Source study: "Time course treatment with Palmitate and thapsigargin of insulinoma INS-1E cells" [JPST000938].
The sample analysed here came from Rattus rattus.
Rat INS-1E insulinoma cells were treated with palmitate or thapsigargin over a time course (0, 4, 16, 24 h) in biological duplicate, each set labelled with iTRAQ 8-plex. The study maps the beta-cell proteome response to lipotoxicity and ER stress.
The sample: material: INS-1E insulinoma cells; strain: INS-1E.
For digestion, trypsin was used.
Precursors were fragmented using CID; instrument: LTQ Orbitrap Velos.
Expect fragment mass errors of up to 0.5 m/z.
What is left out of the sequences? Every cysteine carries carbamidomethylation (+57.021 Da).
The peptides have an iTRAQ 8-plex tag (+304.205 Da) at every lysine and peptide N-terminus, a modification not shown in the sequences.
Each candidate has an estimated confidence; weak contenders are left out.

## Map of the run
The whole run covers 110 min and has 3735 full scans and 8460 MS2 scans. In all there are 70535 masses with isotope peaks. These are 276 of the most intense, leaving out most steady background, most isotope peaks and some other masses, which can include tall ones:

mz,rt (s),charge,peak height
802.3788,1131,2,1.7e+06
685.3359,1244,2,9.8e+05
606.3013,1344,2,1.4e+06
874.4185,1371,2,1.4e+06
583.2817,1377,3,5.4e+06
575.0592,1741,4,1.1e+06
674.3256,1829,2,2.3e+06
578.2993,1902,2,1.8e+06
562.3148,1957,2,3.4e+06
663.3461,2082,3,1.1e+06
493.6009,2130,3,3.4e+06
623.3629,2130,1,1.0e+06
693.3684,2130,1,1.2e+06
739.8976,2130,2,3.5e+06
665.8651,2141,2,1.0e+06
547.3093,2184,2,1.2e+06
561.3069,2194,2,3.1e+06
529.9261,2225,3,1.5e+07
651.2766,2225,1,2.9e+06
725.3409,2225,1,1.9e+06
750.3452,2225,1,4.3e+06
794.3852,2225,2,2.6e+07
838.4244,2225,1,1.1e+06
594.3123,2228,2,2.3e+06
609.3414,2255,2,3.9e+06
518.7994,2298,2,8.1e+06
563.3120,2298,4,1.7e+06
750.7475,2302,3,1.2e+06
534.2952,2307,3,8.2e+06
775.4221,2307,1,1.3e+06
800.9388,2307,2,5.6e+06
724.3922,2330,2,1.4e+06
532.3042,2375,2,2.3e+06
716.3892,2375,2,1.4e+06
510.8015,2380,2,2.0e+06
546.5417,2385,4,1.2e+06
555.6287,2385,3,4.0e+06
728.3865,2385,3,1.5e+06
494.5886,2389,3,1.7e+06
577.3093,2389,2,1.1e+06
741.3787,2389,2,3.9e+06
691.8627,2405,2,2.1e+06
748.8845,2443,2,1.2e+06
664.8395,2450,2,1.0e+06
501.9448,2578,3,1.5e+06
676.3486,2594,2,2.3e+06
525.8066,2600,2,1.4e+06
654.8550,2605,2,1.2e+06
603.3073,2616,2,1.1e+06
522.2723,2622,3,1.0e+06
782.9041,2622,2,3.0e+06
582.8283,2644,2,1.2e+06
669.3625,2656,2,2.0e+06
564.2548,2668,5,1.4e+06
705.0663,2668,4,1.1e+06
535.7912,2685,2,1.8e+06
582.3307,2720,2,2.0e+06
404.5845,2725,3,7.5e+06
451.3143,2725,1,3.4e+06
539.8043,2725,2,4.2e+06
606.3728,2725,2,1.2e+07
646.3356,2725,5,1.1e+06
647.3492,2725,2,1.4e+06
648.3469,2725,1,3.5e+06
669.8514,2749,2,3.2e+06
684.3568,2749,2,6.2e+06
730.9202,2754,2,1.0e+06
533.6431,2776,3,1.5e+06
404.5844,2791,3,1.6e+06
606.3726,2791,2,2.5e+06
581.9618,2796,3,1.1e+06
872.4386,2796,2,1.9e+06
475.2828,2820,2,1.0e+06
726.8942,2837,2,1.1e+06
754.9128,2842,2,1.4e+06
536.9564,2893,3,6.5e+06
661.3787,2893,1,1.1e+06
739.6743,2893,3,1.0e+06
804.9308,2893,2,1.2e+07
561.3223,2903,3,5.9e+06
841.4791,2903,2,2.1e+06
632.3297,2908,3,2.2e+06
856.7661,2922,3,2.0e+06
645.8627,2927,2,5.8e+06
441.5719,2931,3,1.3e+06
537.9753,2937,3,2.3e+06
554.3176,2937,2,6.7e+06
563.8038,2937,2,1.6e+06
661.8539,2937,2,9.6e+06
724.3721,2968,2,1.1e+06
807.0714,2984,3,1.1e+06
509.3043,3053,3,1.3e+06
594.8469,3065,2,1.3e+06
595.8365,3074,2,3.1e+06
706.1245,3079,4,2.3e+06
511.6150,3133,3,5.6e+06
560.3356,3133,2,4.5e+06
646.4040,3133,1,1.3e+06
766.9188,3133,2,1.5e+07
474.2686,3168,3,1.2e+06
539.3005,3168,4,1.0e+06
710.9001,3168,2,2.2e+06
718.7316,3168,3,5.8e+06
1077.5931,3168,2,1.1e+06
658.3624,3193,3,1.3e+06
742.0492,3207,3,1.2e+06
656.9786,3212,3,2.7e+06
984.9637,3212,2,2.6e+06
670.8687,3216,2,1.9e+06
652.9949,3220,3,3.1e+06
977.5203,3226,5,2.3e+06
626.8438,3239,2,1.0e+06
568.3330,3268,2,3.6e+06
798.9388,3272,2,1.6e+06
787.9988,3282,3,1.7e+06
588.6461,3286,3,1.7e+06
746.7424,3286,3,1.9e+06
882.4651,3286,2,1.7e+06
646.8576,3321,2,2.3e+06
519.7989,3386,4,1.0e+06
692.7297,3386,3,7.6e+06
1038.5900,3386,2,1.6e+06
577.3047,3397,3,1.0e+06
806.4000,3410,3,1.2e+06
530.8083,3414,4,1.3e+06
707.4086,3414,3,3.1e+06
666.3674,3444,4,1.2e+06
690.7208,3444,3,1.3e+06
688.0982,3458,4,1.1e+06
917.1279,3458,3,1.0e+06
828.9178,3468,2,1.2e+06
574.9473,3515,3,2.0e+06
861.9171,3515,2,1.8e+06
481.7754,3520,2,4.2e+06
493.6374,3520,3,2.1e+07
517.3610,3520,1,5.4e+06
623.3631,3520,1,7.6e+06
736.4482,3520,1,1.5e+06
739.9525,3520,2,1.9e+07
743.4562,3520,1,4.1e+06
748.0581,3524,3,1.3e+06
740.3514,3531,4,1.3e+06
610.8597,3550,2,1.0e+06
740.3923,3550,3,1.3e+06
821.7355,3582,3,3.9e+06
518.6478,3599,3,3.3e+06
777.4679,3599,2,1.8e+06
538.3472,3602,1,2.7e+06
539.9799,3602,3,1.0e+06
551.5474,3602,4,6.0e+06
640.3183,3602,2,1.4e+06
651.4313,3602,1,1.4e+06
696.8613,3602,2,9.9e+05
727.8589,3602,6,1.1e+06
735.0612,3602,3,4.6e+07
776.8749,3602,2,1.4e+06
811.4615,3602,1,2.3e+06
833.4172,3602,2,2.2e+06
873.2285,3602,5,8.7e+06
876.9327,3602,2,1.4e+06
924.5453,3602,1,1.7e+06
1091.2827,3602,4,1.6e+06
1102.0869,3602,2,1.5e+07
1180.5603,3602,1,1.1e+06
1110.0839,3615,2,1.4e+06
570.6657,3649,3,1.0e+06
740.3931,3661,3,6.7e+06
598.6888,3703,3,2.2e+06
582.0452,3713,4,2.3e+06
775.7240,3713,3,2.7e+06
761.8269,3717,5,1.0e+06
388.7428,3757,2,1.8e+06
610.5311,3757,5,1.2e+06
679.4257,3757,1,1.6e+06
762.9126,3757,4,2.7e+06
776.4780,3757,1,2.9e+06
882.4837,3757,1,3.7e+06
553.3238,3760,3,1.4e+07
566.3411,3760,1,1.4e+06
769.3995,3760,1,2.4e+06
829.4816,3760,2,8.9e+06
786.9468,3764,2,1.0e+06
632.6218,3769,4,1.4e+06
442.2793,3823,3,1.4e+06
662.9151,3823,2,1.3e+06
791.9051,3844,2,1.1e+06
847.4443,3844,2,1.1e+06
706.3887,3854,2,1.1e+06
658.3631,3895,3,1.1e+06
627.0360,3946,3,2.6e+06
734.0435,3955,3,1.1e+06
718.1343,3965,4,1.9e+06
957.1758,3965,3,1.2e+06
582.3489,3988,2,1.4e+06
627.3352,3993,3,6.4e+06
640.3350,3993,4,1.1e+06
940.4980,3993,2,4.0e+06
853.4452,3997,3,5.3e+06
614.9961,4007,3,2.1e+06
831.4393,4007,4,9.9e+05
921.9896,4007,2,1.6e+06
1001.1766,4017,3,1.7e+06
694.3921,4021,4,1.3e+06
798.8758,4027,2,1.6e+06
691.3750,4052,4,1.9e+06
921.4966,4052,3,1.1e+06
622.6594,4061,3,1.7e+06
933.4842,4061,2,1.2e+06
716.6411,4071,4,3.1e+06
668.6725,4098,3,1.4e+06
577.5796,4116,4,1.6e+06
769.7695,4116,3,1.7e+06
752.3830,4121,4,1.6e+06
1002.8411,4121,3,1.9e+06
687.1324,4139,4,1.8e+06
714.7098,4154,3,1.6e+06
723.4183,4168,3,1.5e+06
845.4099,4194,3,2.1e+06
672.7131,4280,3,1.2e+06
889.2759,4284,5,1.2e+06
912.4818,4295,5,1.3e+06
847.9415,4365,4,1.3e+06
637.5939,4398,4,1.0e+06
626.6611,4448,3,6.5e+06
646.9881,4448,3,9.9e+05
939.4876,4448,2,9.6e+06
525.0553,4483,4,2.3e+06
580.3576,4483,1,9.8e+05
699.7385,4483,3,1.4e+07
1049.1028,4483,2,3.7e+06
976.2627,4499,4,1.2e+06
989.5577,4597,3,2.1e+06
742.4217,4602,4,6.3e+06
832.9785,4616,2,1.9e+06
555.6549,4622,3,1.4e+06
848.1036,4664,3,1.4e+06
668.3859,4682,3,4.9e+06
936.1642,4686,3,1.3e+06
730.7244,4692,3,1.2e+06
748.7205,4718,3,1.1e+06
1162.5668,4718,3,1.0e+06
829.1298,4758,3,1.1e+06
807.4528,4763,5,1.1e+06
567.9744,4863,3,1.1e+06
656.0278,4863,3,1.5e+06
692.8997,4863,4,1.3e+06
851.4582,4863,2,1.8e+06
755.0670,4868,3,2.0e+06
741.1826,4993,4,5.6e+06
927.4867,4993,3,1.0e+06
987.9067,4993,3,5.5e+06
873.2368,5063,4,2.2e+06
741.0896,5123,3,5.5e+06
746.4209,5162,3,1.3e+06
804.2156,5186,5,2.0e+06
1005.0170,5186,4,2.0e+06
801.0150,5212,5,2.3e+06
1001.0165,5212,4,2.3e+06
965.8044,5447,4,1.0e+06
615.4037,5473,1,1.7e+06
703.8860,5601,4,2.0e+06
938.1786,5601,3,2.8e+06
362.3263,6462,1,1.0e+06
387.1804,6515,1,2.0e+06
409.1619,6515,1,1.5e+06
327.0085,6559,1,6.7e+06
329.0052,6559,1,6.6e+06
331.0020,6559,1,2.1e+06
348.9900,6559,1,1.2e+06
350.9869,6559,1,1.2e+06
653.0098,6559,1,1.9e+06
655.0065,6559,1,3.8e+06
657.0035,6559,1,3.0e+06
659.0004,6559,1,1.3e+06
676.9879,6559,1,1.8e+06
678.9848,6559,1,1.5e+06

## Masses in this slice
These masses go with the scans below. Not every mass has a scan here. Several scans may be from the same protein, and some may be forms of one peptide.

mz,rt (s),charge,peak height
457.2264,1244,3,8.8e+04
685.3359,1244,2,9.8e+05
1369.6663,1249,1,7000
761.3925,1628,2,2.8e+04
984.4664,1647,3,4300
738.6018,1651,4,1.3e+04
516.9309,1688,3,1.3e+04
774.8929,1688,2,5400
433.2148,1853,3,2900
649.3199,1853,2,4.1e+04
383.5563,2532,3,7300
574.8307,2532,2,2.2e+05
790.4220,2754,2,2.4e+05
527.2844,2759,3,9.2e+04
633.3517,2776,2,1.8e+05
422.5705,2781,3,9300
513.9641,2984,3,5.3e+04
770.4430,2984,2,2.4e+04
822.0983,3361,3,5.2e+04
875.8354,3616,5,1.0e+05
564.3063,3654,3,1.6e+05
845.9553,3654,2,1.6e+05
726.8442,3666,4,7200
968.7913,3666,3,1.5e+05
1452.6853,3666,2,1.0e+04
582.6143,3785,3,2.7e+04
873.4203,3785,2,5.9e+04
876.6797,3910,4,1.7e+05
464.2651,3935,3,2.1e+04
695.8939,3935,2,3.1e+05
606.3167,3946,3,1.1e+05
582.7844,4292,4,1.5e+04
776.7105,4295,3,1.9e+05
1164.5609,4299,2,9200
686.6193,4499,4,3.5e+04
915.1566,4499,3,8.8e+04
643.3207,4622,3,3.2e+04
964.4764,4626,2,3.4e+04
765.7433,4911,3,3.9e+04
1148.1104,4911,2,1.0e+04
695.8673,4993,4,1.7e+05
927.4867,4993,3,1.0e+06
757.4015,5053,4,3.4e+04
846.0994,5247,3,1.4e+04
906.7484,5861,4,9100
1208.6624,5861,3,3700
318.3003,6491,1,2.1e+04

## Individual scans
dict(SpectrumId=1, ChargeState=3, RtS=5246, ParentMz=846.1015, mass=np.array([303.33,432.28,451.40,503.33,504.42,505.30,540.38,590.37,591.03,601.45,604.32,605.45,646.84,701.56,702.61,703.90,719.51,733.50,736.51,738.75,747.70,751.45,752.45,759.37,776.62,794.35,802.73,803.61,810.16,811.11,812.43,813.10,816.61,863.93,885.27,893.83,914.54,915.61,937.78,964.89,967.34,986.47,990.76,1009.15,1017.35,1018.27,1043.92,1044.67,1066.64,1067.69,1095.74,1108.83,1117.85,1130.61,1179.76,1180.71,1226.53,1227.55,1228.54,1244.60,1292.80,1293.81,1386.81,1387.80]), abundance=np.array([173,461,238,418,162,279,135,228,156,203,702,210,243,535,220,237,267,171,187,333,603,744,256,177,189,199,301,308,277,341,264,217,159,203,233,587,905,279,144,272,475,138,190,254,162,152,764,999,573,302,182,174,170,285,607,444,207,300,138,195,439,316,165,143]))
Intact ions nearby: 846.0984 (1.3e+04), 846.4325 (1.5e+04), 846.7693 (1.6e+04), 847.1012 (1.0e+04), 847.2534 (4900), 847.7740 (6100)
ID: TVTIW[+31.9898]EIINSEYFTAEQR (90%)
Protein: Plectin (Plec, P30427, Rattus norvegicus)
Ion assignments: 303.33 is y2 | 432.28 is y3 | 503.33 is y4 | 504.42 is y4 13C | 505.30 is b2 | 604.32 is y5 | 605.45 is y5 13C | 701.56 is b4-H2O | 702.61 is b4-H2O 13C | 703.90 is b9++ | 719.51 is b4 | 733.50 is y6-H2O | 738.75 is b10-H2O++ | 747.70 is b10++ | 751.45 is y6 | 752.45 is y6 13C | 893.83 is b12++ | 914.54 is y7 | 915.61 is y7 13C | 967.34 is b13++ | 1066.64 is b6 | 1067.69 is b6 13C | 1108.83 is b16-H2O++ | 1117.85 is b16++ | 1130.61 is y9 | 1179.76 is b7 | 1180.71 is b7 13C | 1244.60 is y10 | 1292.80 is b8 | 1293.81 is b8 13C

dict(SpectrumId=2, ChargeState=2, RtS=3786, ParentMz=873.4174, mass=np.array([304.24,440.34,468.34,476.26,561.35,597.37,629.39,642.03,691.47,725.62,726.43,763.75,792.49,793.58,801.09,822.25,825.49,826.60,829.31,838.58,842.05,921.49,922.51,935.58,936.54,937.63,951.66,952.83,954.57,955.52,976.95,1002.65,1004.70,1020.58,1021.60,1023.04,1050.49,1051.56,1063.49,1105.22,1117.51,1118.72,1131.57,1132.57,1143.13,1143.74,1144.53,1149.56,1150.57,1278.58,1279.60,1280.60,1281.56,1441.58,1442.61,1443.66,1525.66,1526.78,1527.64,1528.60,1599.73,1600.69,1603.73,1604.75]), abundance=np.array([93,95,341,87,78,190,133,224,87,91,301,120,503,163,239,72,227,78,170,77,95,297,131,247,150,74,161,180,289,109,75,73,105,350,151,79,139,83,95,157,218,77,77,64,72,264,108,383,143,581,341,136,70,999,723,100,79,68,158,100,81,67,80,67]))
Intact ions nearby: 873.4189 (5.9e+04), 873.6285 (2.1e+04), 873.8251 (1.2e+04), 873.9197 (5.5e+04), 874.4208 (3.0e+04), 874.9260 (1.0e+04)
ID: YEEVEYYYQR (99%)
Protein: Kinesin light chain 1 (Klc1, P37285, Rattus norvegicus)
Ion assignments: 440.34 is a1 | 468.34 is b1 | 597.37 is b2 | 629.39 is y4 | 726.43 is b3 | 792.49 is y5 | 793.58 is y5 13C | 825.49 is b4 | 826.60 is b4 13C | 921.49 is y6 | 922.51 is y6 13C | 954.57 is b5 | 955.52 is b5 13C | 1002.65 is y7-H2O | 1020.58 is y7 | 1021.60 is y7 13C | 1117.51 is b6 | 1131.57 is y8-H2O | 1149.56 is y8 | 1150.57 is y8 13C | 1278.58 is y9 | 1279.60 is y9 13C

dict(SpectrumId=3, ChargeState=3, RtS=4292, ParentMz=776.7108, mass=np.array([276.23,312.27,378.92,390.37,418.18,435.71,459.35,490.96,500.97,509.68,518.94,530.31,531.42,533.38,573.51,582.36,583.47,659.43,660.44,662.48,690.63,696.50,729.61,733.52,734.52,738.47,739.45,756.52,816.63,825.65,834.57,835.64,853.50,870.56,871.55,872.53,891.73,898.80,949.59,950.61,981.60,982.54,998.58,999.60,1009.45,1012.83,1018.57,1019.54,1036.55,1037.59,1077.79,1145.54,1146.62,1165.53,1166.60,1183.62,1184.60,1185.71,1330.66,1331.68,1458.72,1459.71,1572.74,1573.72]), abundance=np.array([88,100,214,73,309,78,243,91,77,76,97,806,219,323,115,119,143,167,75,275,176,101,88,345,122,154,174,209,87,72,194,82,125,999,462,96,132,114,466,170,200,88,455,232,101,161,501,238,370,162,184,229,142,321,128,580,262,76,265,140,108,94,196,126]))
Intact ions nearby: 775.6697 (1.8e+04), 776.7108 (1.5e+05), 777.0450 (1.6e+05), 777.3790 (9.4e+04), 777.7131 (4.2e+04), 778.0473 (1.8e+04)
ID: LDEATDSFFQNPEAFHR (99%)
Protein: DCN1-like protein (Dcun1d2, A0A0U1RRP2, Rattus norvegicus)
Ion assignments: 312.27 is y2 | 378.92 is y6++ | 390.37 is a1 | 435.71 is y7++ | 459.35 is y3 | 490.96 is y8-H2O++ | 518.94 is b7++ | 530.31 is y4 | 531.42 is y4 13C | 533.38 is b2 | 573.51 is y9++ | 583.47 is b8-H2O++ | 659.43 is y5 | 660.44 is y5 13C | 662.48 is b3 | 690.63 is y11++ | 733.52 is b4 | 734.52 is b4 13C | 738.47 is y6-H2O | 756.52 is y6 | 825.65 is y14-NH3++ | 834.57 is b5 | 853.50 is y7-NH3 | 870.56 is y7 | 871.55 is y7 13C | 898.80 is y15++ | 949.59 is b6 | 950.61 is b6 13C | 998.58 is y8 | 999.60 is y8 13C | 1009.45 is b15++ | 1018.57 is b7-H2O | 1019.54 is b7-H2O 13C | 1036.55 is b7 | 1037.59 is b7 13C | 1077.79 is b16++ | 1145.54 is y9 | 1146.62 is y9 13C | 1183.62 is b8 | 1184.60 is b8 13C | 1330.66 is b9 | 1331.68 is b9 13C | 1458.72 is b10 | 1459.71 is b10 13C | 1572.74 is b11 | 1573.72 is b11 13C

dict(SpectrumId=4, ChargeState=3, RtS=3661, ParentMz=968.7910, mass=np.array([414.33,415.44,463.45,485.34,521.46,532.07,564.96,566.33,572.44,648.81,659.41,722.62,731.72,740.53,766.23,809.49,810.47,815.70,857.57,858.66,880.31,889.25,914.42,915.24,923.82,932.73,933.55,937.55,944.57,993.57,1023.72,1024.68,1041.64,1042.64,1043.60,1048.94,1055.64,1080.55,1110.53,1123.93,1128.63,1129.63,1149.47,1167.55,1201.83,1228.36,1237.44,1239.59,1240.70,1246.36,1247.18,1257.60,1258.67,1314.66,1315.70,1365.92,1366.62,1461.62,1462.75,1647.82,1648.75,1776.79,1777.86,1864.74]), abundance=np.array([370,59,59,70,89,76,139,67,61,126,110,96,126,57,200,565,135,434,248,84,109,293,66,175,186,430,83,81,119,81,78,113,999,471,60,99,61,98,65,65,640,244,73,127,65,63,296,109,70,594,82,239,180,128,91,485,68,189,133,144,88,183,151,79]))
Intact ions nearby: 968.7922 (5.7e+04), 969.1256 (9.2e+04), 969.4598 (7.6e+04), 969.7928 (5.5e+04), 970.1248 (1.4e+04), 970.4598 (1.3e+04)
ID: DM[+15.9949]NQPSSSFFSVESPSPTSSAPAAR (99%)
Protein: Double-stranded RNA-binding protein Staufen homolog 2 (Stau2, Q68SB1, Rattus norvegicus)
Ion assignments: 414.33 is y4 | 415.44 is y4 13C | 485.34 is y5 | 521.46 is y11++ | 564.96 is y12++ | 572.44 is y6 | 659.41 is y7 | 722.62 is y15++ | 809.49 is b4 | 810.47 is b4 13C | 815.70 is b12-H2O++ | 857.57 is y9 | 858.66 is y9 13C | 889.25 is b13++ | 932.73 is b14++ | 944.57 is y10 | 993.57 is b6 | 1023.72 is y11-H2O | 1024.68 is b16++ | 1041.64 is y11 | 1042.64 is y11 13C | 1048.94 is y21++ | 1080.55 is b7 | 1110.53 is y12-H2O | 1123.93 is b18++ | 1128.63 is y12 | 1129.63 is y12 13C | 1149.47 is b8-H2O | 1167.55 is b8 | 1201.83 is b20-H2O++ | 1246.36 is b21++ | 1257.60 is y13 | 1258.67 is y13 13C | 1314.66 is b9 | 1315.70 is b9 13C | 1365.92 is b24++ | 1461.62 is b10 | 1462.75 is b10 13C | 1647.82 is b12 | 1648.75 is b12 13C | 1776.79 is b13 | 1777.86 is b13 13C

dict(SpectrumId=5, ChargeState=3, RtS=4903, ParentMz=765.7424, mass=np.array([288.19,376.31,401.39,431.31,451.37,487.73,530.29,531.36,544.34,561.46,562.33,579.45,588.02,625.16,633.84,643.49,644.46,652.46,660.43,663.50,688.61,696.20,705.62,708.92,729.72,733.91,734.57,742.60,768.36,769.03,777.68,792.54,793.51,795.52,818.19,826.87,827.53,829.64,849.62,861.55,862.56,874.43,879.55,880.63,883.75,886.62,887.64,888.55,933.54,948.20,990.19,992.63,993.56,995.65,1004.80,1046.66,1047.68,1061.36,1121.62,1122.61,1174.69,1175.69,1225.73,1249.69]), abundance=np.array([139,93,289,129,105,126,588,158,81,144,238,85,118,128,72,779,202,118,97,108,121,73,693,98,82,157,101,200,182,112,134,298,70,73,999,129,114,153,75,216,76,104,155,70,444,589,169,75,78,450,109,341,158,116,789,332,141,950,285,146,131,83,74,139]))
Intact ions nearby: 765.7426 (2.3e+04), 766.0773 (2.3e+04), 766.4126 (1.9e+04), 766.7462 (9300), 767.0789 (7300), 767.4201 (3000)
ID: ASVTESLEQCGSVLELLR (99%)
Protein: Nesprin-2 (Syne2, A0A8I5ZNW6, Rattus norvegicus)
Ion assignments: 288.19 is y2 | 376.31 is b1 | 401.39 is y3 | 530.29 is y4 | 531.36 is y4 13C | 544.34 is b3-H2O | 562.33 is b3 | 588.02 is y10++ | 643.49 is y5 | 644.46 is y5 13C | 652.46 is y11++ | 663.50 is b4 | 705.62 is b10++ | 708.92 is y12++ | 733.91 is b11++ | 742.60 is y6 | 777.68 is b12++ | 792.54 is b5 | 793.51 is b5 13C | 818.19 is b13-H2O++ | 826.87 is b13++ | 829.64 is y7 | 861.55 is b6-H2O | 862.56 is b6-H2O 13C | 879.55 is b6 | 880.63 is b6 13C | 883.75 is b14++ | 886.62 is y8 | 887.64 is y8 13C | 948.20 is b15++ | 992.63 is b7 | 993.56 is b7 13C | 995.65 is b16-H2O++ | 1004.80 is b16++ | 1046.66 is y9 | 1047.68 is y9 13C | 1061.36 is b17++ | 1121.62 is b8 | 1122.61 is b8 13C | 1174.69 is y10 | 1175.69 is y10 13C | 1249.69 is b9

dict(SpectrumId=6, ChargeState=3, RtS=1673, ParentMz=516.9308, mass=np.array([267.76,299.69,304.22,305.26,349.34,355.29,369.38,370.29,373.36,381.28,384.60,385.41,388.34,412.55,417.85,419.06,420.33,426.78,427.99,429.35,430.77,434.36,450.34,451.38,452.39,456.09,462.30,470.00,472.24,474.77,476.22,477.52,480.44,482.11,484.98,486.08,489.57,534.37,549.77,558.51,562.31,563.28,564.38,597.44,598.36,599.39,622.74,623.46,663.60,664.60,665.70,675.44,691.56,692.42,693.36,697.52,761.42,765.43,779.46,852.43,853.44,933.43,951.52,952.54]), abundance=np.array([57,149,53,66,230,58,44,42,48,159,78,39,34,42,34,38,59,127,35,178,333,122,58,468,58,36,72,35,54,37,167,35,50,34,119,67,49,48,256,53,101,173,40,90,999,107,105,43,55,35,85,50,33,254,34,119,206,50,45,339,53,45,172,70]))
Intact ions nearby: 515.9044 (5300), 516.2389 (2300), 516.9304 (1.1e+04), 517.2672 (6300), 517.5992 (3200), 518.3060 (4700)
ID: EEECVM[+15.9949]K (99%)
Protein: Protein-tyrosine kinase 2-beta (Ptk2b, P70600, Rattus norvegicus)
Ion assignments: 299.69 is y2++ | 349.34 is y3++ | 426.78 is b4++ | 429.35 is y4++ | 434.36 is b1 | 451.38 is y1 | 452.39 is y1 13C | 476.22 is b5++ | 484.98 is y5-H2O++ | 549.77 is b6++ | 558.51 is y6++ | 563.28 is b2 | 564.38 is b2 13C | 598.36 is y2 | 599.39 is y2 13C | 692.42 is b3 | 693.36 is b3 13C | 697.52 is y3 | 852.43 is b4 | 853.44 is b4 13C | 951.52 is b5 | 952.54 is b5 13C

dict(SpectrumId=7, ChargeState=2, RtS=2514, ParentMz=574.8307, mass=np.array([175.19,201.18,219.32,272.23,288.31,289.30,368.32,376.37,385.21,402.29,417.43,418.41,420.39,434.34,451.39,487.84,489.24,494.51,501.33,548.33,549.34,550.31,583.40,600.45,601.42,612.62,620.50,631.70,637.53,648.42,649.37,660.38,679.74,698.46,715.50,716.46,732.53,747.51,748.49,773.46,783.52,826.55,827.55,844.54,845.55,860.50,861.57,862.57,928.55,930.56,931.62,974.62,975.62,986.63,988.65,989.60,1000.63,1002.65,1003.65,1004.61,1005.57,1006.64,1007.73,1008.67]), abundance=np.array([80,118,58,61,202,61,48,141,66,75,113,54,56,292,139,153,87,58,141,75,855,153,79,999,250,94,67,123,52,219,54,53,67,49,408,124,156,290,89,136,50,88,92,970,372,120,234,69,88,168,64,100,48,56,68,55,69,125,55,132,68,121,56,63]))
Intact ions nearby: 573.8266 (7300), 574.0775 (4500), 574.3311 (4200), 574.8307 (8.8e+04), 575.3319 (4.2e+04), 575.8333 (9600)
ID: EDVVLNR (95%)
Protein: Protein-tyrosine kinase 2-beta (Ptk2b, P70600, Rattus norvegicus)
Ion assignments: 175.19 is y1 | 272.23 is y2-NH3 | 385.21 is y3-NH3 | 402.29 is y3 | 434.34 is b1 | 501.33 is y4 | 549.34 is b2 | 550.31 is b2 13C | 583.40 is y5-NH3 | 600.45 is y5 | 601.42 is y5 13C | 620.50 is a3 | 648.42 is b3 | 649.37 is b3 13C | 698.46 is y6-NH3 | 715.50 is y6 | 716.46 is y6 13C | 747.51 is b4 | 748.49 is b4 13C | 860.50 is b5 | 974.62 is b6 | 975.62 is b6 13C

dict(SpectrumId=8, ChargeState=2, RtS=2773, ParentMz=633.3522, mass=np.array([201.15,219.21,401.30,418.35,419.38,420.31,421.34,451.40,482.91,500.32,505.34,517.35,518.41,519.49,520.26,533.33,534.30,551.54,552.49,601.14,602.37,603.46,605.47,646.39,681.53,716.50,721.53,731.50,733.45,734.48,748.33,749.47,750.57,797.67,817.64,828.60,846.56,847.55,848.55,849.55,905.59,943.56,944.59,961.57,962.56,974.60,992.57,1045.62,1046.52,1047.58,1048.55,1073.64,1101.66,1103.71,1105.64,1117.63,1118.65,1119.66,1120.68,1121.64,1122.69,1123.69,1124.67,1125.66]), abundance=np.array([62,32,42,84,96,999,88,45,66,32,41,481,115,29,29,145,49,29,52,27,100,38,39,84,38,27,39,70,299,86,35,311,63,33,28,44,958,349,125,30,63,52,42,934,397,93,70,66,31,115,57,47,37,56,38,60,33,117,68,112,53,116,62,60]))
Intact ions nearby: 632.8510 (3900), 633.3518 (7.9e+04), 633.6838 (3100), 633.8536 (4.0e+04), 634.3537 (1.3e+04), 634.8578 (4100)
ID: DLSEVGSVR (99%)
Protein: Plectin (Plec, P30427, Rattus norvegicus)
Ion assignments: 401.30 is y4-NH3 | 418.35 is y4 | 420.31 is b1 | 421.34 is b1 13C | 500.32 is y5-NH3 | 505.34 is a2 | 517.35 is y5 | 518.41 is y5 13C | 533.33 is b2 | 534.30 is b2 13C | 602.37 is b3-H2O | 603.46 is b3-H2O 13C | 646.39 is y6 | 716.50 is y7-NH3 | 731.50 is b4-H2O | 733.45 is y7 | 734.48 is y7 13C | 749.47 is b4 | 750.57 is b4 13C | 828.60 is y8-H2O | 846.56 is y8 | 847.55 is y8 13C | 848.55 is b5 | 849.55 is b5 13C | 905.59 is b6 | 974.60 is b7-H2O | 992.57 is b7 | 1073.64 is b8-H2O

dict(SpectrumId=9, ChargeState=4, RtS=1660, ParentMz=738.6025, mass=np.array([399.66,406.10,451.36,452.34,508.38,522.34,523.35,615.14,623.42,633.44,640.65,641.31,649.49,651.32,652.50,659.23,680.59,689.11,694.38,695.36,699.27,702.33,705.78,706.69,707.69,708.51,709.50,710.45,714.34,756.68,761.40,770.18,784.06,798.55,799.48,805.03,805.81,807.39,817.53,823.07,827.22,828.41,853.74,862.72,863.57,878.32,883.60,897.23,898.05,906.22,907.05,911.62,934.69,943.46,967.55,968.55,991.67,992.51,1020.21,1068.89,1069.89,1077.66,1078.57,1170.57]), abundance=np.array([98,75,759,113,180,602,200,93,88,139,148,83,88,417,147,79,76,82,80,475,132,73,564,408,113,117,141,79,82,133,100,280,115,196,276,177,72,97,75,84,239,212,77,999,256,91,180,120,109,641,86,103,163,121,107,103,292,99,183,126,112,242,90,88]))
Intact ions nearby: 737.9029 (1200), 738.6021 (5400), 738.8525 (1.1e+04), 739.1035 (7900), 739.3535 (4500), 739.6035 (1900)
ID: AM[+15.9949]SVTGEQREENASGNGDM[+15.9949]EAK (99%)
Protein: Nesprin-2 (Syne2, A0A8I5ZNW6, Rattus norvegicus)
Ion assignments: 451.36 is y1 | 452.34 is y1 13C | 522.34 is y2 | 633.44 is y3-H2O | 651.32 is y3 | 652.50 is y3 13C | 705.78 is b10++ | 709.50 is b4 | 710.45 is b4 13C | 770.18 is b11++ | 798.55 is y4 | 827.22 is b12++ | 862.72 is b13++ | 906.22 is b14++ | 934.69 is b15++ | 991.67 is b16++ | 1020.21 is b17++ | 1077.66 is b18++

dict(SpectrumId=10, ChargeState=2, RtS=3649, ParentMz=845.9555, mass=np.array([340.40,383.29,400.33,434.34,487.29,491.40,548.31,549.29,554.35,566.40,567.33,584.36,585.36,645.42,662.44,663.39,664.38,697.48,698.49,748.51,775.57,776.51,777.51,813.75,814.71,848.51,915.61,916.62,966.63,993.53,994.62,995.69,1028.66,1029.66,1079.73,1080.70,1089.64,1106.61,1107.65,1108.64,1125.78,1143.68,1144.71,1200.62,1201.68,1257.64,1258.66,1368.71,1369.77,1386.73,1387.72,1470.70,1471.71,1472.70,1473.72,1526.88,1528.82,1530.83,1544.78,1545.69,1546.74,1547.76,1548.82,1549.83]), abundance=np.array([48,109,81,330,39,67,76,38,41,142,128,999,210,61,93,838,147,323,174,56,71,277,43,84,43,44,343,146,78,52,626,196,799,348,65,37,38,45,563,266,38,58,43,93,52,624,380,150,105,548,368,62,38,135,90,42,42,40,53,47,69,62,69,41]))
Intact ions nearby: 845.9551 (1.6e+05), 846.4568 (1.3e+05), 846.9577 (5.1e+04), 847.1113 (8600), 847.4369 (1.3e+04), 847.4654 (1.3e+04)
ID: EGGDIAFIPSPQR (99%)
Protein: Voltage-dependent L-type calcium channel subunit beta-3 (Cacnb3, P54287, Rattus norvegicus)
Ion assignments: 340.40 is y6-H2O++ | 383.29 is y3-NH3 | 400.33 is y3 | 434.34 is b1 | 487.29 is y4 | 491.40 is b2 | 548.31 is b3 | 566.40 is y5-H2O | 584.36 is y5 | 585.36 is y5 13C | 645.42 is b4-H2O | 663.39 is b4 | 664.38 is b4 13C | 697.48 is y6 | 698.49 is y6 13C | 748.51 is a5 | 776.51 is b5 | 777.51 is b5 13C | 915.61 is y8 | 916.62 is y8 13C | 966.63 is a7 | 994.62 is b7 | 995.69 is b7 13C | 1028.66 is y9 | 1029.66 is y9 13C | 1079.73 is a8 | 1089.64 is b8-H2O | 1107.65 is b8 | 1108.64 is b8 13C | 1125.78 is y10-H2O | 1143.68 is y10 | 1144.71 is y10 13C | 1200.62 is y11 | 1201.68 is y11 13C | 1257.64 is y12 | 1258.66 is y12 13C

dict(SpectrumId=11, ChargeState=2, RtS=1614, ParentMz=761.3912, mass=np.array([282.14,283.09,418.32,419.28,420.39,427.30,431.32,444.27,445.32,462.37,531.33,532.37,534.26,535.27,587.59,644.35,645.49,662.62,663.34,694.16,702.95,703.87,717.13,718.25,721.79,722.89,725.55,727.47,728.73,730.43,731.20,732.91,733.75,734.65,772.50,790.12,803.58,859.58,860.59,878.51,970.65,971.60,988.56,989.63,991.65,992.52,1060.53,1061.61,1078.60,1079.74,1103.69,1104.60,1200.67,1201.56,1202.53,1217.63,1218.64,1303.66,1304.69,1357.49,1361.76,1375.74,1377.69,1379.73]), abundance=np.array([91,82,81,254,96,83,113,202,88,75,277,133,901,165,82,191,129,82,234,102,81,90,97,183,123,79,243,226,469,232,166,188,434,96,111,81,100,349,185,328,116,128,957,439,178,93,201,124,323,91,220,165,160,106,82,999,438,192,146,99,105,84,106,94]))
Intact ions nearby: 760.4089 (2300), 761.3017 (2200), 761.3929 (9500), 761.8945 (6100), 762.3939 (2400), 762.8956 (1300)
ID: NDESQLSPATR (99%)
Protein: Plectin (Plec, P30427, Rattus norvegicus)
Ion assignments: 419.28 is b1 | 420.39 is b1 13C | 427.30 is y4-NH3 | 444.27 is y4 | 531.33 is y5 | 534.26 is b2 | 535.27 is b2 13C | 644.35 is y6 | 663.34 is b3 | 772.50 is y7 | 859.58 is y8 | 860.59 is y8 13C | 878.51 is b5 | 988.56 is y9 | 989.63 is y9 13C | 991.65 is b6 | 992.52 is b6 13C | 1060.53 is b7-H2O | 1061.61 is b7-H2O 13C | 1078.60 is b7 | 1079.74 is b7 13C | 1103.69 is y10 | 1104.60 is y10 13C

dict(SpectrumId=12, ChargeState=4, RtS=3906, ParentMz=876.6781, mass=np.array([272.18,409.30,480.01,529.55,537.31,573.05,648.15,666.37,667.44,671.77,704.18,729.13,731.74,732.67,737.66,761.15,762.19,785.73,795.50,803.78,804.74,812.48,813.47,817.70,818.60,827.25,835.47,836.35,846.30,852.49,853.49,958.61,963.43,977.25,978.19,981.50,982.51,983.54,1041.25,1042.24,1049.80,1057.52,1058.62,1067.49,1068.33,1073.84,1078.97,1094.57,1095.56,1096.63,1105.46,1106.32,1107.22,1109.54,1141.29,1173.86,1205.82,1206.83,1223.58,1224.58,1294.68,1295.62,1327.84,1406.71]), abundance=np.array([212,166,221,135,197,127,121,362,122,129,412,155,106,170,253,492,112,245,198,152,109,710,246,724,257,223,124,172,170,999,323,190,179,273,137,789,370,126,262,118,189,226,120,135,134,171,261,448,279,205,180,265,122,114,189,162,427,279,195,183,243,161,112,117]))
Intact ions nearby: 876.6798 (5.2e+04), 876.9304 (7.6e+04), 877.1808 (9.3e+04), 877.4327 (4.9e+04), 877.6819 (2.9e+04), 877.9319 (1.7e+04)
ID: AVIRVDVSM[+15.9949]DGGLTW[+31.9898]QEAELEGEEQHPR (85%)
Protein: Sulfite oxidase, mitochondrial (Suox, Q07116, Rattus norvegicus)
Ion assignments: 272.18 is y2 | 409.30 is y3 | 480.01 is b6++ | 529.55 is b7++ | 537.31 is y4 | 573.05 is b8++ | 666.37 is y5 | 667.44 is y5 13C | 704.18 is b10++ | 732.67 is b11++ or y19-H2O+++ | 761.15 is b12++ | 795.50 is y6 | 817.70 is b13++ | 852.49 is y7 | 853.49 is y7 13C | 958.61 is b6 | 963.43 is y8-H2O | 977.25 is b15++ | 981.50 is y8 | 982.51 is y8 13C | 1041.25 is b16++ | 1049.80 is y18++ | 1094.57 is y9 | 1095.56 is y9 13C | 1105.46 is b17++ | 1141.29 is b18++ | 1205.82 is b19++ | 1223.58 is y10 | 1224.58 is y10 13C | 1294.68 is y11 | 1295.62 is y11 13C | 1406.71 is b10 or y12-NH3

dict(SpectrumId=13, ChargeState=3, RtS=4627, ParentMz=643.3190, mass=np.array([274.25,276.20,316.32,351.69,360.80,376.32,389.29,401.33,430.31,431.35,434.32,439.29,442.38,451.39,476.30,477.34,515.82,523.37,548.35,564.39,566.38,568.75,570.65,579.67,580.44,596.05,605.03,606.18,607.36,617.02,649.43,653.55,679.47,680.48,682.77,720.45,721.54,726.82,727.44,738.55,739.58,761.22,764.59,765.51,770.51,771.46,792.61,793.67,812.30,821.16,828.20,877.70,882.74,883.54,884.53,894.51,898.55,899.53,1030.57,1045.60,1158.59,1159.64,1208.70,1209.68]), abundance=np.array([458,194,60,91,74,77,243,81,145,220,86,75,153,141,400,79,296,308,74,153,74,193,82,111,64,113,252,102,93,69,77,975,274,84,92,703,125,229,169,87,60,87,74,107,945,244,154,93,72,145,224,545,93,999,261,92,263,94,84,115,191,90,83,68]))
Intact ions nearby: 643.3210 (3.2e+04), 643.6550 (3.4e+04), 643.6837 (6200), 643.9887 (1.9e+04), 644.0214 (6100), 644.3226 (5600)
ID: ENTAYFQFFSDVR (99%)
Protein: Plectin (Plec, P30427, Rattus norvegicus)
Ion assignments: 274.25 is y2 | 360.80 is b4++ | 389.29 is y3 | 434.32 is b1 | 476.30 is y4 | 477.34 is y4 13C | 515.82 is b6++ | 523.37 is y8++ | 548.35 is b2 | 605.03 is y9++ | 649.43 is b3 | 653.55 is b8++ | 720.45 is b4 | 721.54 is b4 13C | 726.82 is b9++ | 770.51 is y6 or b10++ | 828.20 is b11++ | 877.70 is b12++ | 883.54 is b5 | 884.53 is b5 13C | 898.55 is y7 | 899.53 is y7 13C | 1030.57 is b6 | 1045.60 is y8 | 1158.59 is b7 | 1159.64 is b7 13C | 1208.70 is y9 | 1209.68 is y9 13C

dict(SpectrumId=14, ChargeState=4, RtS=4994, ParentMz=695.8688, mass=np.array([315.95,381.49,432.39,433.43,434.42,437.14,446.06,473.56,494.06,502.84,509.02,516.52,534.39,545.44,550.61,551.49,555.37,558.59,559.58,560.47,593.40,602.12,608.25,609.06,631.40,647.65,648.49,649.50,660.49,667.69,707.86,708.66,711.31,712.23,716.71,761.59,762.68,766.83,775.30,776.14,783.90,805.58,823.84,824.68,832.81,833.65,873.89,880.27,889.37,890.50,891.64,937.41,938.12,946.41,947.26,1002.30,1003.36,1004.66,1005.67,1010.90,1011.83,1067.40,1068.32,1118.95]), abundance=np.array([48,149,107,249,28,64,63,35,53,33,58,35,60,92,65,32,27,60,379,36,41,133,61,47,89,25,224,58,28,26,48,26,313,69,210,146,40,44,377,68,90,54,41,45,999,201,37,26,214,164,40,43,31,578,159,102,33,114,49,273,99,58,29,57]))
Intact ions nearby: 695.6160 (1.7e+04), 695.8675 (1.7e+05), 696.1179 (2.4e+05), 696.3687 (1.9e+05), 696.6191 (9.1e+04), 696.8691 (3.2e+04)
ID: QTNLENLDQAFSVAERDLGVTR (99%)
Protein: Plectin (Plec, P30427, Rattus norvegicus)
Ion assignments: 381.49 is b4++ | 432.39 is y4 | 433.43 is b1 | 434.42 is b1 13C | 534.39 is b2 | 545.44 is y5 | 559.58 is b7++ | 602.12 is y11++ | 631.40 is b3-NH3 or y17+++ | 648.49 is b3 | 649.50 is b3 13C | 660.49 is y6 | 711.31 is y13++ | 716.71 is b10++ | 761.59 is b4 | 762.68 is b4 13C | 775.30 is y14++ | 783.90 is y21+++ | 832.81 is y15++ | 889.37 is y16++ | 946.41 is y17++ | 1004.66 is b6 | 1005.67 is b6 13C | 1010.90 is y18++ | 1067.40 is y19++

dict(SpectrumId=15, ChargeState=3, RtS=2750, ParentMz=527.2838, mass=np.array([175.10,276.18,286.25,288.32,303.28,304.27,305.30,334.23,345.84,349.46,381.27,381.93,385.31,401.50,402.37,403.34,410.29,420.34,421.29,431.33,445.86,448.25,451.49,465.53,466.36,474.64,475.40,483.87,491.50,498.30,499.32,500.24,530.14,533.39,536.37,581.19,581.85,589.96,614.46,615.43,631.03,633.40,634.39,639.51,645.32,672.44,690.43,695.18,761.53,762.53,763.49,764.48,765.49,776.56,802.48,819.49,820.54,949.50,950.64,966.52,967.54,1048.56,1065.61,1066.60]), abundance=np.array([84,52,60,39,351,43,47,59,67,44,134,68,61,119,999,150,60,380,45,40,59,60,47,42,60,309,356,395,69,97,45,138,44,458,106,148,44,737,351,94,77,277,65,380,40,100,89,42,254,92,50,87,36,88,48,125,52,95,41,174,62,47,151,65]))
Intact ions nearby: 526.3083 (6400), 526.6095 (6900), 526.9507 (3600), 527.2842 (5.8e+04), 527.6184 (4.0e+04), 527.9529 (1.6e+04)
ID: DVNGEM[+15.9949]VLVQR (99%)
Protein: DNA repair protein RAD50 (Rad50, Q9JIL8, Rattus norvegicus)
Ion assignments: 175.10 is y1 | 286.25 is y2-NH3 | 303.28 is y2 | 381.27 is y6++ | 385.31 is y3-NH3 | 401.50 is b5-H2O++ | 402.37 is y3 | 403.34 is y3 13C | 410.29 is b5++ | 420.34 is b1 | 421.29 is b1 13C | 445.86 is y7++ | 474.64 is y8++ | 483.87 is b6++ | 498.30 is y4-NH3 | 533.39 is b7++ | 581.19 is y10++ or b8-H2O++ | 589.96 is b8++ | 614.46 is y5 | 633.40 is b3 | 634.39 is b3 13C | 639.51 is b9++ | 672.44 is b4-H2O | 690.43 is b4 | 761.53 is y6 | 762.53 is y6 13C | 802.48 is b5-NH3 | 819.49 is b5 | 820.54 is b5 13C | 949.50 is b6-NH3 | 950.64 is b6-NH3 13C | 966.52 is b6 | 967.54 is b6 13C | 1048.56 is b7-NH3 | 1065.61 is b7 | 1066.60 is b7 13C

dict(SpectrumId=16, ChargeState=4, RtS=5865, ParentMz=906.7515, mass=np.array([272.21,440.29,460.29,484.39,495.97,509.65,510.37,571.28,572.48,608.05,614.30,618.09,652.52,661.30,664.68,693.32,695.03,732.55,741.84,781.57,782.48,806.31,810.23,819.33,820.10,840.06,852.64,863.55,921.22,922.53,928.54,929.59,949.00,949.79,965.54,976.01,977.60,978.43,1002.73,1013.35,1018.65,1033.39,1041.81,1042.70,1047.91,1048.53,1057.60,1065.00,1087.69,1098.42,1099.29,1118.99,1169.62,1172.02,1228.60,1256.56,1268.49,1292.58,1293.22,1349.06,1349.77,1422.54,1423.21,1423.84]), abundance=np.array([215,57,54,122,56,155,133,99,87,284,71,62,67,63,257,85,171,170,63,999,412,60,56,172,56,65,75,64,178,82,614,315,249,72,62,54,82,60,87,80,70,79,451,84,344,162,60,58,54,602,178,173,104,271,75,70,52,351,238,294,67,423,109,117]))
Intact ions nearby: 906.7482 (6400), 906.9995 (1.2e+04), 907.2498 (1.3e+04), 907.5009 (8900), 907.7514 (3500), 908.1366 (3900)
ID: TRAGTQVPVLGPEDDLAGIFLQIFPLSPDPR (99%)
Protein: Integrator complex subunit 1 (Ints1, F1M8D7, Rattus norvegicus)
Ion assignments: 272.21 is y2 | 460.29 is b6++ | 484.39 is y4 | 571.28 is y5 | 608.05 is b9++ | 664.68 is b10++ | 693.32 is b11++ | 781.57 is y7 | 782.48 is y7 13C | 806.31 is b13++ | 863.55 is b14++ | 921.22 is b15++ | 928.54 is y8 | 929.59 is y8 13C | 977.60 is b16++ | 1013.35 is b17++ | 1018.65 is b7 | 1041.81 is b18++ or y9 | 1087.69 is a8 | 1098.42 is b19++ | 1169.62 is y10 | 1172.02 is b20++ | 1228.60 is b21++ | 1292.58 is b22++ | 1349.06 is b23++ | 1422.54 is b24++

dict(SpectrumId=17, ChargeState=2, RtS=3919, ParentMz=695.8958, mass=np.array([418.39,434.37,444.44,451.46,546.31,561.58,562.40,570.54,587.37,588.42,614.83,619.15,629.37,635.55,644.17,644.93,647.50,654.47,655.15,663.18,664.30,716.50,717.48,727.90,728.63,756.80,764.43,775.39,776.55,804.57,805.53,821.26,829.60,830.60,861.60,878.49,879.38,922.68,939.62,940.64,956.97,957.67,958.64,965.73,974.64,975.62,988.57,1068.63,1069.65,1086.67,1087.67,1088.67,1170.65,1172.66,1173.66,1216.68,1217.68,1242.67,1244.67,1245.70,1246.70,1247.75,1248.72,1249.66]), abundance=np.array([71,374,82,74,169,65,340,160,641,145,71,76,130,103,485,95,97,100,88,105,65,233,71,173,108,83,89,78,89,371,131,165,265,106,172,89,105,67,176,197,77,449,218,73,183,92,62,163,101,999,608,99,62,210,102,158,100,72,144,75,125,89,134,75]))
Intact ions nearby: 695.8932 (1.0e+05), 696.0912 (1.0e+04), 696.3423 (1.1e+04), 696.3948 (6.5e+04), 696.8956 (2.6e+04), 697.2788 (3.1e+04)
ID: EQLEGLLER (99%)
Protein: Pre-mRNA-splicing factor ATP-dependent RNA helicase DHX16 (Dhx16, A0A9K3Y7B8, Rattus norvegicus)
Ion assignments: 434.37 is b1 | 562.40 is b2 | 587.37 is y5 | 588.42 is y5 13C | 647.50 is a3 | 716.50 is y6 | 717.48 is y6 13C | 776.55 is a4 | 804.57 is b4 | 805.53 is b4 13C | 829.60 is y7 | 830.60 is y7 13C | 861.60 is b5 | 939.62 is y8-H2O | 940.64 is y8-NH3 | 957.67 is y8 | 958.64 is y8 13C | 974.64 is b6 | 975.62 is b6 13C | 1216.68 is b8 | 1217.68 is b8 13C

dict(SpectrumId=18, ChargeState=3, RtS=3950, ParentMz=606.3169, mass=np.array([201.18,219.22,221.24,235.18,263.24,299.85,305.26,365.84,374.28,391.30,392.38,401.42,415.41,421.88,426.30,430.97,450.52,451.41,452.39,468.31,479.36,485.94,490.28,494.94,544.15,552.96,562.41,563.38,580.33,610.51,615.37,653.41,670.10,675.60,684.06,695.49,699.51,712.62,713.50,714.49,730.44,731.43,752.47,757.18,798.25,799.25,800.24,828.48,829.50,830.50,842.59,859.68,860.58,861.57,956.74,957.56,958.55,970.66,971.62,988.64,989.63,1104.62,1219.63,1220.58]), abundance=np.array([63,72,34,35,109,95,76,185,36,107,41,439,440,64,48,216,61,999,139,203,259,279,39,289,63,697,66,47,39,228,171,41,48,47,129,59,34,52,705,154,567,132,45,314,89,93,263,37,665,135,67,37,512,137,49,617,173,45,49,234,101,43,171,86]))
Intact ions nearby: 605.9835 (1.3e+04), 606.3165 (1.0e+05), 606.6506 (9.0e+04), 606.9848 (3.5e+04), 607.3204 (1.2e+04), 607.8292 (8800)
ID: YM[+15.9949]DVQFDFK (99%)
Protein: Unconventional myosin-Ic (Myo1c, Q63355, Rattus norvegicus)
Ion assignments: 299.85 is y2++ | 365.84 is b3++ | 415.41 is b4++ | 421.88 is y4-H2O++ | 430.97 is y4++ | 451.41 is y1 | 452.39 is y1 13C | 468.31 is b1 | 479.36 is b5++ | 485.94 is y5-H2O++ | 494.94 is y5++ | 552.96 is b6++ | 610.51 is b7++ | 615.37 is b2 | 684.06 is b8++ | 695.49 is y3-H2O | 713.50 is y3 | 714.49 is y3 13C | 730.44 is b3 | 731.43 is b3 13C | 829.50 is b4 | 830.50 is b4 13C | 842.59 is y4-H2O | 860.58 is y4 | 861.57 is y4 13C | 957.56 is b5 | 958.55 is b5 13C | 970.66 is y5-H2O | 971.62 is y5-NH3 | 988.64 is y5 | 989.63 is y5 13C | 1104.62 is b6 | 1219.63 is b7 | 1220.58 is b7 13C

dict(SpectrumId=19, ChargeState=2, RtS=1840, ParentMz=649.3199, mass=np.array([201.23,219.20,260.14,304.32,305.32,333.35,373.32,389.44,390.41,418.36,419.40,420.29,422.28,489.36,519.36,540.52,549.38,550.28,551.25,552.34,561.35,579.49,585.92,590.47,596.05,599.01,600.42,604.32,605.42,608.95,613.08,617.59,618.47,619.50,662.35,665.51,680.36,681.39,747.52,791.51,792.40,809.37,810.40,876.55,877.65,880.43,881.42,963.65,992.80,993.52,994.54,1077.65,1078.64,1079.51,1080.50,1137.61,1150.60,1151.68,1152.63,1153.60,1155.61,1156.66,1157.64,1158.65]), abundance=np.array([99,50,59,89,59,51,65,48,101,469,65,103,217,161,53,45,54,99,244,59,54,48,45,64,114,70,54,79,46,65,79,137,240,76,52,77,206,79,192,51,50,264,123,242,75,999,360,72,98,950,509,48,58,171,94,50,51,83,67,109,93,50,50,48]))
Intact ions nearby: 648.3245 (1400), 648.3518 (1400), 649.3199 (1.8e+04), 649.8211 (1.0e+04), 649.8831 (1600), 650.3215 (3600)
ID: LAEEESCR (99%)
Protein: Golgi apparatus protein 1 (Glg1, Q62638, Rattus norvegicus)
Ion assignments: 390.41 is a1 | 418.36 is b1 | 419.40 is b1 13C | 422.28 is y3 | 489.36 is b2 | 551.25 is y4 | 552.34 is y4 13C | 590.47 is a3 | 600.42 is b3-H2O | 618.47 is b3 | 619.50 is b3 13C | 662.35 is y5-H2O | 680.36 is y5 | 681.39 is y5 13C | 747.52 is b4 | 809.37 is y6 | 810.40 is y6 13C | 876.55 is b5 | 877.65 is b5 13C | 880.43 is y7 | 881.42 is y7 13C | 963.65 is b6

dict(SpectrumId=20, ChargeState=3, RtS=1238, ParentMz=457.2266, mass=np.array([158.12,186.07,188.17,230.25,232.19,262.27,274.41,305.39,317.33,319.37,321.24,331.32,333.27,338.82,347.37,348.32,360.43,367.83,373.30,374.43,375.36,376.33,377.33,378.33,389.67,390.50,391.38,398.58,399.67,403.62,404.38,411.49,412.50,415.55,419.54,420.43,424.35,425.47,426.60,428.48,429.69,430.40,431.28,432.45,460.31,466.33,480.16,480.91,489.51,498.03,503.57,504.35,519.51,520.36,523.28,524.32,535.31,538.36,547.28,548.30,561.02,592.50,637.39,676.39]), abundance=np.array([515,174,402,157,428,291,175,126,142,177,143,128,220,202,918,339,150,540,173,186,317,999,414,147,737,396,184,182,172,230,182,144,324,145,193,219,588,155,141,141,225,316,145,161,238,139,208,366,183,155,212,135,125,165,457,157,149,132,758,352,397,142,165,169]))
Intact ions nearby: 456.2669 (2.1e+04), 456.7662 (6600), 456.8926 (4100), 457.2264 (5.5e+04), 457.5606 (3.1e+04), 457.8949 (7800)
ID: AM[+15.9949]NGESLDGR (99%)
Protein: RNA-binding protein 3 (Rbm3, Q925G0, Rattus norvegicus)
Ion assignments: 232.19 is y2 | 274.41 is y5++ | 338.82 is y6++ | 376.33 is b1 | 412.50 is b5++ | 424.35 is y8++ | 460.31 is y4 | 498.03 is y9++ | 523.28 is b2 | 524.32 is b2 13C | 547.28 is y5 | 548.30 is y5 13C | 561.02 is b8-H2O++ | 637.39 is b3 | 676.39 is y6 or b4-H2O

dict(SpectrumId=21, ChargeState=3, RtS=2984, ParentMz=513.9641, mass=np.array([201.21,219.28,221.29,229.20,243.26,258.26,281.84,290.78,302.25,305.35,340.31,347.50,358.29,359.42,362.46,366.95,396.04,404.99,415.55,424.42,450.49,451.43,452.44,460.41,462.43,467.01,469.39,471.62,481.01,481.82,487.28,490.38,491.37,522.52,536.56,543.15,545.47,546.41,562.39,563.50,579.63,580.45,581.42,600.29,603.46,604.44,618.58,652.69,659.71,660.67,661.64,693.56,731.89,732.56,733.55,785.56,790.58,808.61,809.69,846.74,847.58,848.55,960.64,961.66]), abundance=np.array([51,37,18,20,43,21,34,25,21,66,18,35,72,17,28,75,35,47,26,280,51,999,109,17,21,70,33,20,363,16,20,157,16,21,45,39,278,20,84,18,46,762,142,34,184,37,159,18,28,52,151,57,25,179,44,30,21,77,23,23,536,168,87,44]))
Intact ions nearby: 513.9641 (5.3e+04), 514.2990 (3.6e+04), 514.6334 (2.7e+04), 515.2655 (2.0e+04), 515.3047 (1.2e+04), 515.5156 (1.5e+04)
ID: GQLEDLEK (99%)
Protein: Coiled coil domain containing 88A (Ccdc88a, A0ABK0LW68, Rattus norvegicus)
Ion assignments: 290.78 is y2++ | 362.46 is b1 | 366.95 is b4++ | 404.99 is y4++ | 424.42 is b5++ | 451.43 is y1 | 452.44 is y1 13C | 462.43 is a2 | 469.39 is y5++ | 481.01 is b6++ | 490.38 is b2 | 491.37 is b2 13C | 545.47 is b7++ | 562.39 is y2-H2O | 563.50 is y2-H2O 13C | 580.45 is y2 | 581.42 is y2 13C | 603.46 is b3 | 604.44 is b3 13C | 693.56 is y3 | 732.56 is b4 | 733.55 is b4 13C | 790.58 is y4-H2O | 808.61 is y4 | 809.69 is y4 13C | 847.58 is b5 | 848.55 is b5 13C | 960.64 is b6 | 961.66 is b6 13C

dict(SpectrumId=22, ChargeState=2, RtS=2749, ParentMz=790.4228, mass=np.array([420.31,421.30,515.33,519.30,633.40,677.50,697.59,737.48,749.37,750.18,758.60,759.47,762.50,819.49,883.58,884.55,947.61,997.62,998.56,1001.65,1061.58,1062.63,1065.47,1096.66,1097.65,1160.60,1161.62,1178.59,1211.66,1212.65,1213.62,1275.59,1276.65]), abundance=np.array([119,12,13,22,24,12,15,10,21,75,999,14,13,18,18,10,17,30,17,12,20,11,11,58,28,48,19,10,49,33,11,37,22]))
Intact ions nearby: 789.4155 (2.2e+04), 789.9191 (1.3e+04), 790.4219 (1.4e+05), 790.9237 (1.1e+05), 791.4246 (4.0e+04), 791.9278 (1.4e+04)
Same neutral mass as scan 15, in a different charge state and at about the same time. The peaks in common include scan 15's b1, b3 and b5.
ID: DVNGEM[+15.9949]VLVQR (90%)
Protein: DNA repair protein RAD50 (Rad50, Q9JIL8, Rattus norvegicus)
Ion assignments: 420.31 is b1 | 421.30 is b1 13C | 515.33 is y4 | 519.30 is b2 | 633.40 is b3 | 819.49 is b5 | 1061.58 is y9 | 1062.63 is y9 13C

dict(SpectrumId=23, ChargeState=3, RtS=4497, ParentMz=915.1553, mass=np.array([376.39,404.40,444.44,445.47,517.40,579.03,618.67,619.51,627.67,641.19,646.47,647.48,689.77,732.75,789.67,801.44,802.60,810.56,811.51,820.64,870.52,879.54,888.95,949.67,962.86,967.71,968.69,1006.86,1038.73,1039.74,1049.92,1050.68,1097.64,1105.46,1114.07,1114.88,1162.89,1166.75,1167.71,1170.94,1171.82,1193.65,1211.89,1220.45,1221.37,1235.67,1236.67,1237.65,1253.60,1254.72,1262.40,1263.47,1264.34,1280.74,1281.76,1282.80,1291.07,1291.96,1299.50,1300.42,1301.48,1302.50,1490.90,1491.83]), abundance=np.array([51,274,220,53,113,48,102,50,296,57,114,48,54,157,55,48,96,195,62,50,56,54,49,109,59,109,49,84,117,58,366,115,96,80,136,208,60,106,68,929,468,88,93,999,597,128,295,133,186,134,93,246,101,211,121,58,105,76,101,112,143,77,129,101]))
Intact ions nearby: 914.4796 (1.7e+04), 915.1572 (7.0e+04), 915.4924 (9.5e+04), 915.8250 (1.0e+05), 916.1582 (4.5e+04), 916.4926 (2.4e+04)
ID: VLESSFAQNPLPPEEELDRLR (99%)
Protein: Zinc fingers and homeoboxes protein 3 (Zhx3, Q80Z36, Rattus norvegicus)
Ion assignments: 376.39 is a1 | 404.40 is b1 | 444.44 is y3 | 445.47 is y3 13C | 517.40 is b2 | 579.03 is y9++ | 627.67 is y10++ | 646.47 is b3 | 647.48 is b3 13C | 732.75 is y12++ | 789.67 is y13++ | 801.44 is y6 | 802.60 is b5-H2O | 820.64 is b5 | 888.95 is y15++ | 949.67 is b6-H2O | 967.71 is b6 | 968.69 is b6 13C | 1038.73 is b7 | 1039.74 is b7 13C | 1049.92 is y18++ | 1114.07 is y19++ | 1166.75 is b8 | 1167.71 is b8 13C | 1170.94 is y20++ | 1235.67 is y10-H2O | 1236.67 is y10-NH3 | 1237.65 is y10-NH3 13C | 1253.60 is y10 | 1254.72 is y10 13C | 1280.74 is b9 | 1281.76 is b9 13C | 1490.90 is b11 | 1491.83 is b11 13C

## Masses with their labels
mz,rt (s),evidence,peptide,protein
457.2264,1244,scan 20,AM[+15.9949]NGESLDGR,Rbm3
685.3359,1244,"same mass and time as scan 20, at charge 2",AM[+15.9949]NGESLDGR,Rbm3
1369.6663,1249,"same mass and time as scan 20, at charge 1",AM[+15.9949]NGESLDGR,Rbm3
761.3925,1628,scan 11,NDESQLSPATR,Plec
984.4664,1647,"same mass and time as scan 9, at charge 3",AM[+15.9949]SVTGEQREENASGNGDM[+15.9949]EAK,Syne2
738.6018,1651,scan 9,AM[+15.9949]SVTGEQREENASGNGDM[+15.9949]EAK,Syne2
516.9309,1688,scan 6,EEECVM[+15.9949]K,Ptk2b
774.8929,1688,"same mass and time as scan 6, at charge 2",EEECVM[+15.9949]K,Ptk2b
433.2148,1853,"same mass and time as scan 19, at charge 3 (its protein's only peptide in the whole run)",LAEEESCR,Glg1 (rests on one peptide)
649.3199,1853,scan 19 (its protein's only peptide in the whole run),LAEEESCR,Glg1 (rests on one peptide)
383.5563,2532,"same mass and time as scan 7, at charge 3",EDVVLNR,Ptk2b
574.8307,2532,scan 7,EDVVLNR,Ptk2b
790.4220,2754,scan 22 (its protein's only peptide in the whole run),DVNGEM[+15.9949]VLVQR,Rad50 (rests on one peptide)
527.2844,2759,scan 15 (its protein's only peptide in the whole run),DVNGEM[+15.9949]VLVQR,Rad50 (rests on one peptide)
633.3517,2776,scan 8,DLSEVGSVR,Plec
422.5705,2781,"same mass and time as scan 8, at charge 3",DLSEVGSVR,Plec
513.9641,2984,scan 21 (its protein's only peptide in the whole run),GQLEDLEK,Ccdc88a (rests on one peptide)
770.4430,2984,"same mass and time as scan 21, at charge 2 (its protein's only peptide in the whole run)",GQLEDLEK,Ccdc88a (rests on one peptide)
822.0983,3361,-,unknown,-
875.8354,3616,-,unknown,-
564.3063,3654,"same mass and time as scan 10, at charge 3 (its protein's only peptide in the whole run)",EGGDIAFIPSPQR,Cacnb3 (rests on one peptide)
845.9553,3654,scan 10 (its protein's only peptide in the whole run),EGGDIAFIPSPQR,Cacnb3 (rests on one peptide)
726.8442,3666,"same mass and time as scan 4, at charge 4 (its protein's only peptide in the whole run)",DM[+15.9949]NQPSSSFFSVESPSPTSSAPAAR,Stau2 (rests on one peptide)
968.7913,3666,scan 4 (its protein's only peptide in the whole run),DM[+15.9949]NQPSSSFFSVESPSPTSSAPAAR,Stau2 (rests on one peptide)
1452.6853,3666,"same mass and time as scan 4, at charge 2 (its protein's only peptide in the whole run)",DM[+15.9949]NQPSSSFFSVESPSPTSSAPAAR,Stau2 (rests on one peptide)
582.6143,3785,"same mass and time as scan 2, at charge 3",YEEVEYYYQR,Klc1
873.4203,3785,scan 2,YEEVEYYYQR,Klc1
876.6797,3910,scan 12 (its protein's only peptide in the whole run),AVIRVDVSM[+15.9949]DGGLTW[+31.9898]QEAELEGEEQHPR,Suox (rests on one peptide)
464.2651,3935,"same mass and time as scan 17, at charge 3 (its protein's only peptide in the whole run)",EQLEGLLER,Dhx16 (rests on one peptide)
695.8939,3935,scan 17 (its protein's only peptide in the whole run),EQLEGLLER,Dhx16 (rests on one peptide)
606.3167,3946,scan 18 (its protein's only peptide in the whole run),YM[+15.9949]DVQFDFK,Myo1c (rests on one peptide)
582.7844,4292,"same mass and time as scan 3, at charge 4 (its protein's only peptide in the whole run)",LDEATDSFFQNPEAFHR,Dcun1d2 (rests on one peptide)
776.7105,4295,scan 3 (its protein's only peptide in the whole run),LDEATDSFFQNPEAFHR,Dcun1d2 (rests on one peptide)
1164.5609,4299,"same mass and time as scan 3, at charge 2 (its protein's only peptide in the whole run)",LDEATDSFFQNPEAFHR,Dcun1d2 (rests on one peptide)
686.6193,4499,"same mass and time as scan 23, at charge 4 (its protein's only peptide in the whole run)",VLESSFAQNPLPPEEELDRLR,Zhx3 (rests on one peptide)
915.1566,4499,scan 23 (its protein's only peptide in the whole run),VLESSFAQNPLPPEEELDRLR,Zhx3 (rests on one peptide)
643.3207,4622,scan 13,ENTAYFQFFSDVR,Plec
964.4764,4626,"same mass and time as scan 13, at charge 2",ENTAYFQFFSDVR,Plec
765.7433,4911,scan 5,ASVTESLEQCGSVLELLR,Syne2
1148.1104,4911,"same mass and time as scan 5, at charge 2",ASVTESLEQCGSVLELLR,Syne2
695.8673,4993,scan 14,QTNLENLDQAFSVAERDLGVTR,Plec
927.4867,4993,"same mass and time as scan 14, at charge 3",QTNLENLDQAFSVAERDLGVTR,Plec
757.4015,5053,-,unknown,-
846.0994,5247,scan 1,TVTIW[+31.9898]EIINSEYFTAEQR,Plec
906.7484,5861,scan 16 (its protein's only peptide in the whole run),TRAGTQVPVLGPEDDLAGIFLQIFPLSPDPR,Ints1 (rests on one peptide)
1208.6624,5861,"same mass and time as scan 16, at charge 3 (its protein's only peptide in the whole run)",TRAGTQVPVLGPEDDLAGIFLQIFPLSPDPR,Ints1 (rests on one peptide)
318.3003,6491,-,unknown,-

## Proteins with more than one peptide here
- Scans 1, 8, 11, 13 and 14: 5 peptides of Plectin (Plec, P30427, Rattus norvegicus). These scans cover residues 356-377, 717-727, 860-872, 3061-3078 and 3480-3488 of its 4687 residues.
- Scans 5 and 9: 2 peptides of Nesprin-2 (Syne2, A0A8I5ZNW6, Rattus norvegicus). These scans cover residues 1526-1543 and 3212-3233 of its 6900 residues.
- Scans 6 and 7: 2 peptides of Protein-tyrosine kinase 2-beta (Ptk2b, P70600, Rattus norvegicus). These scans cover residues 243-249 and 423-429 of its 1009 residues.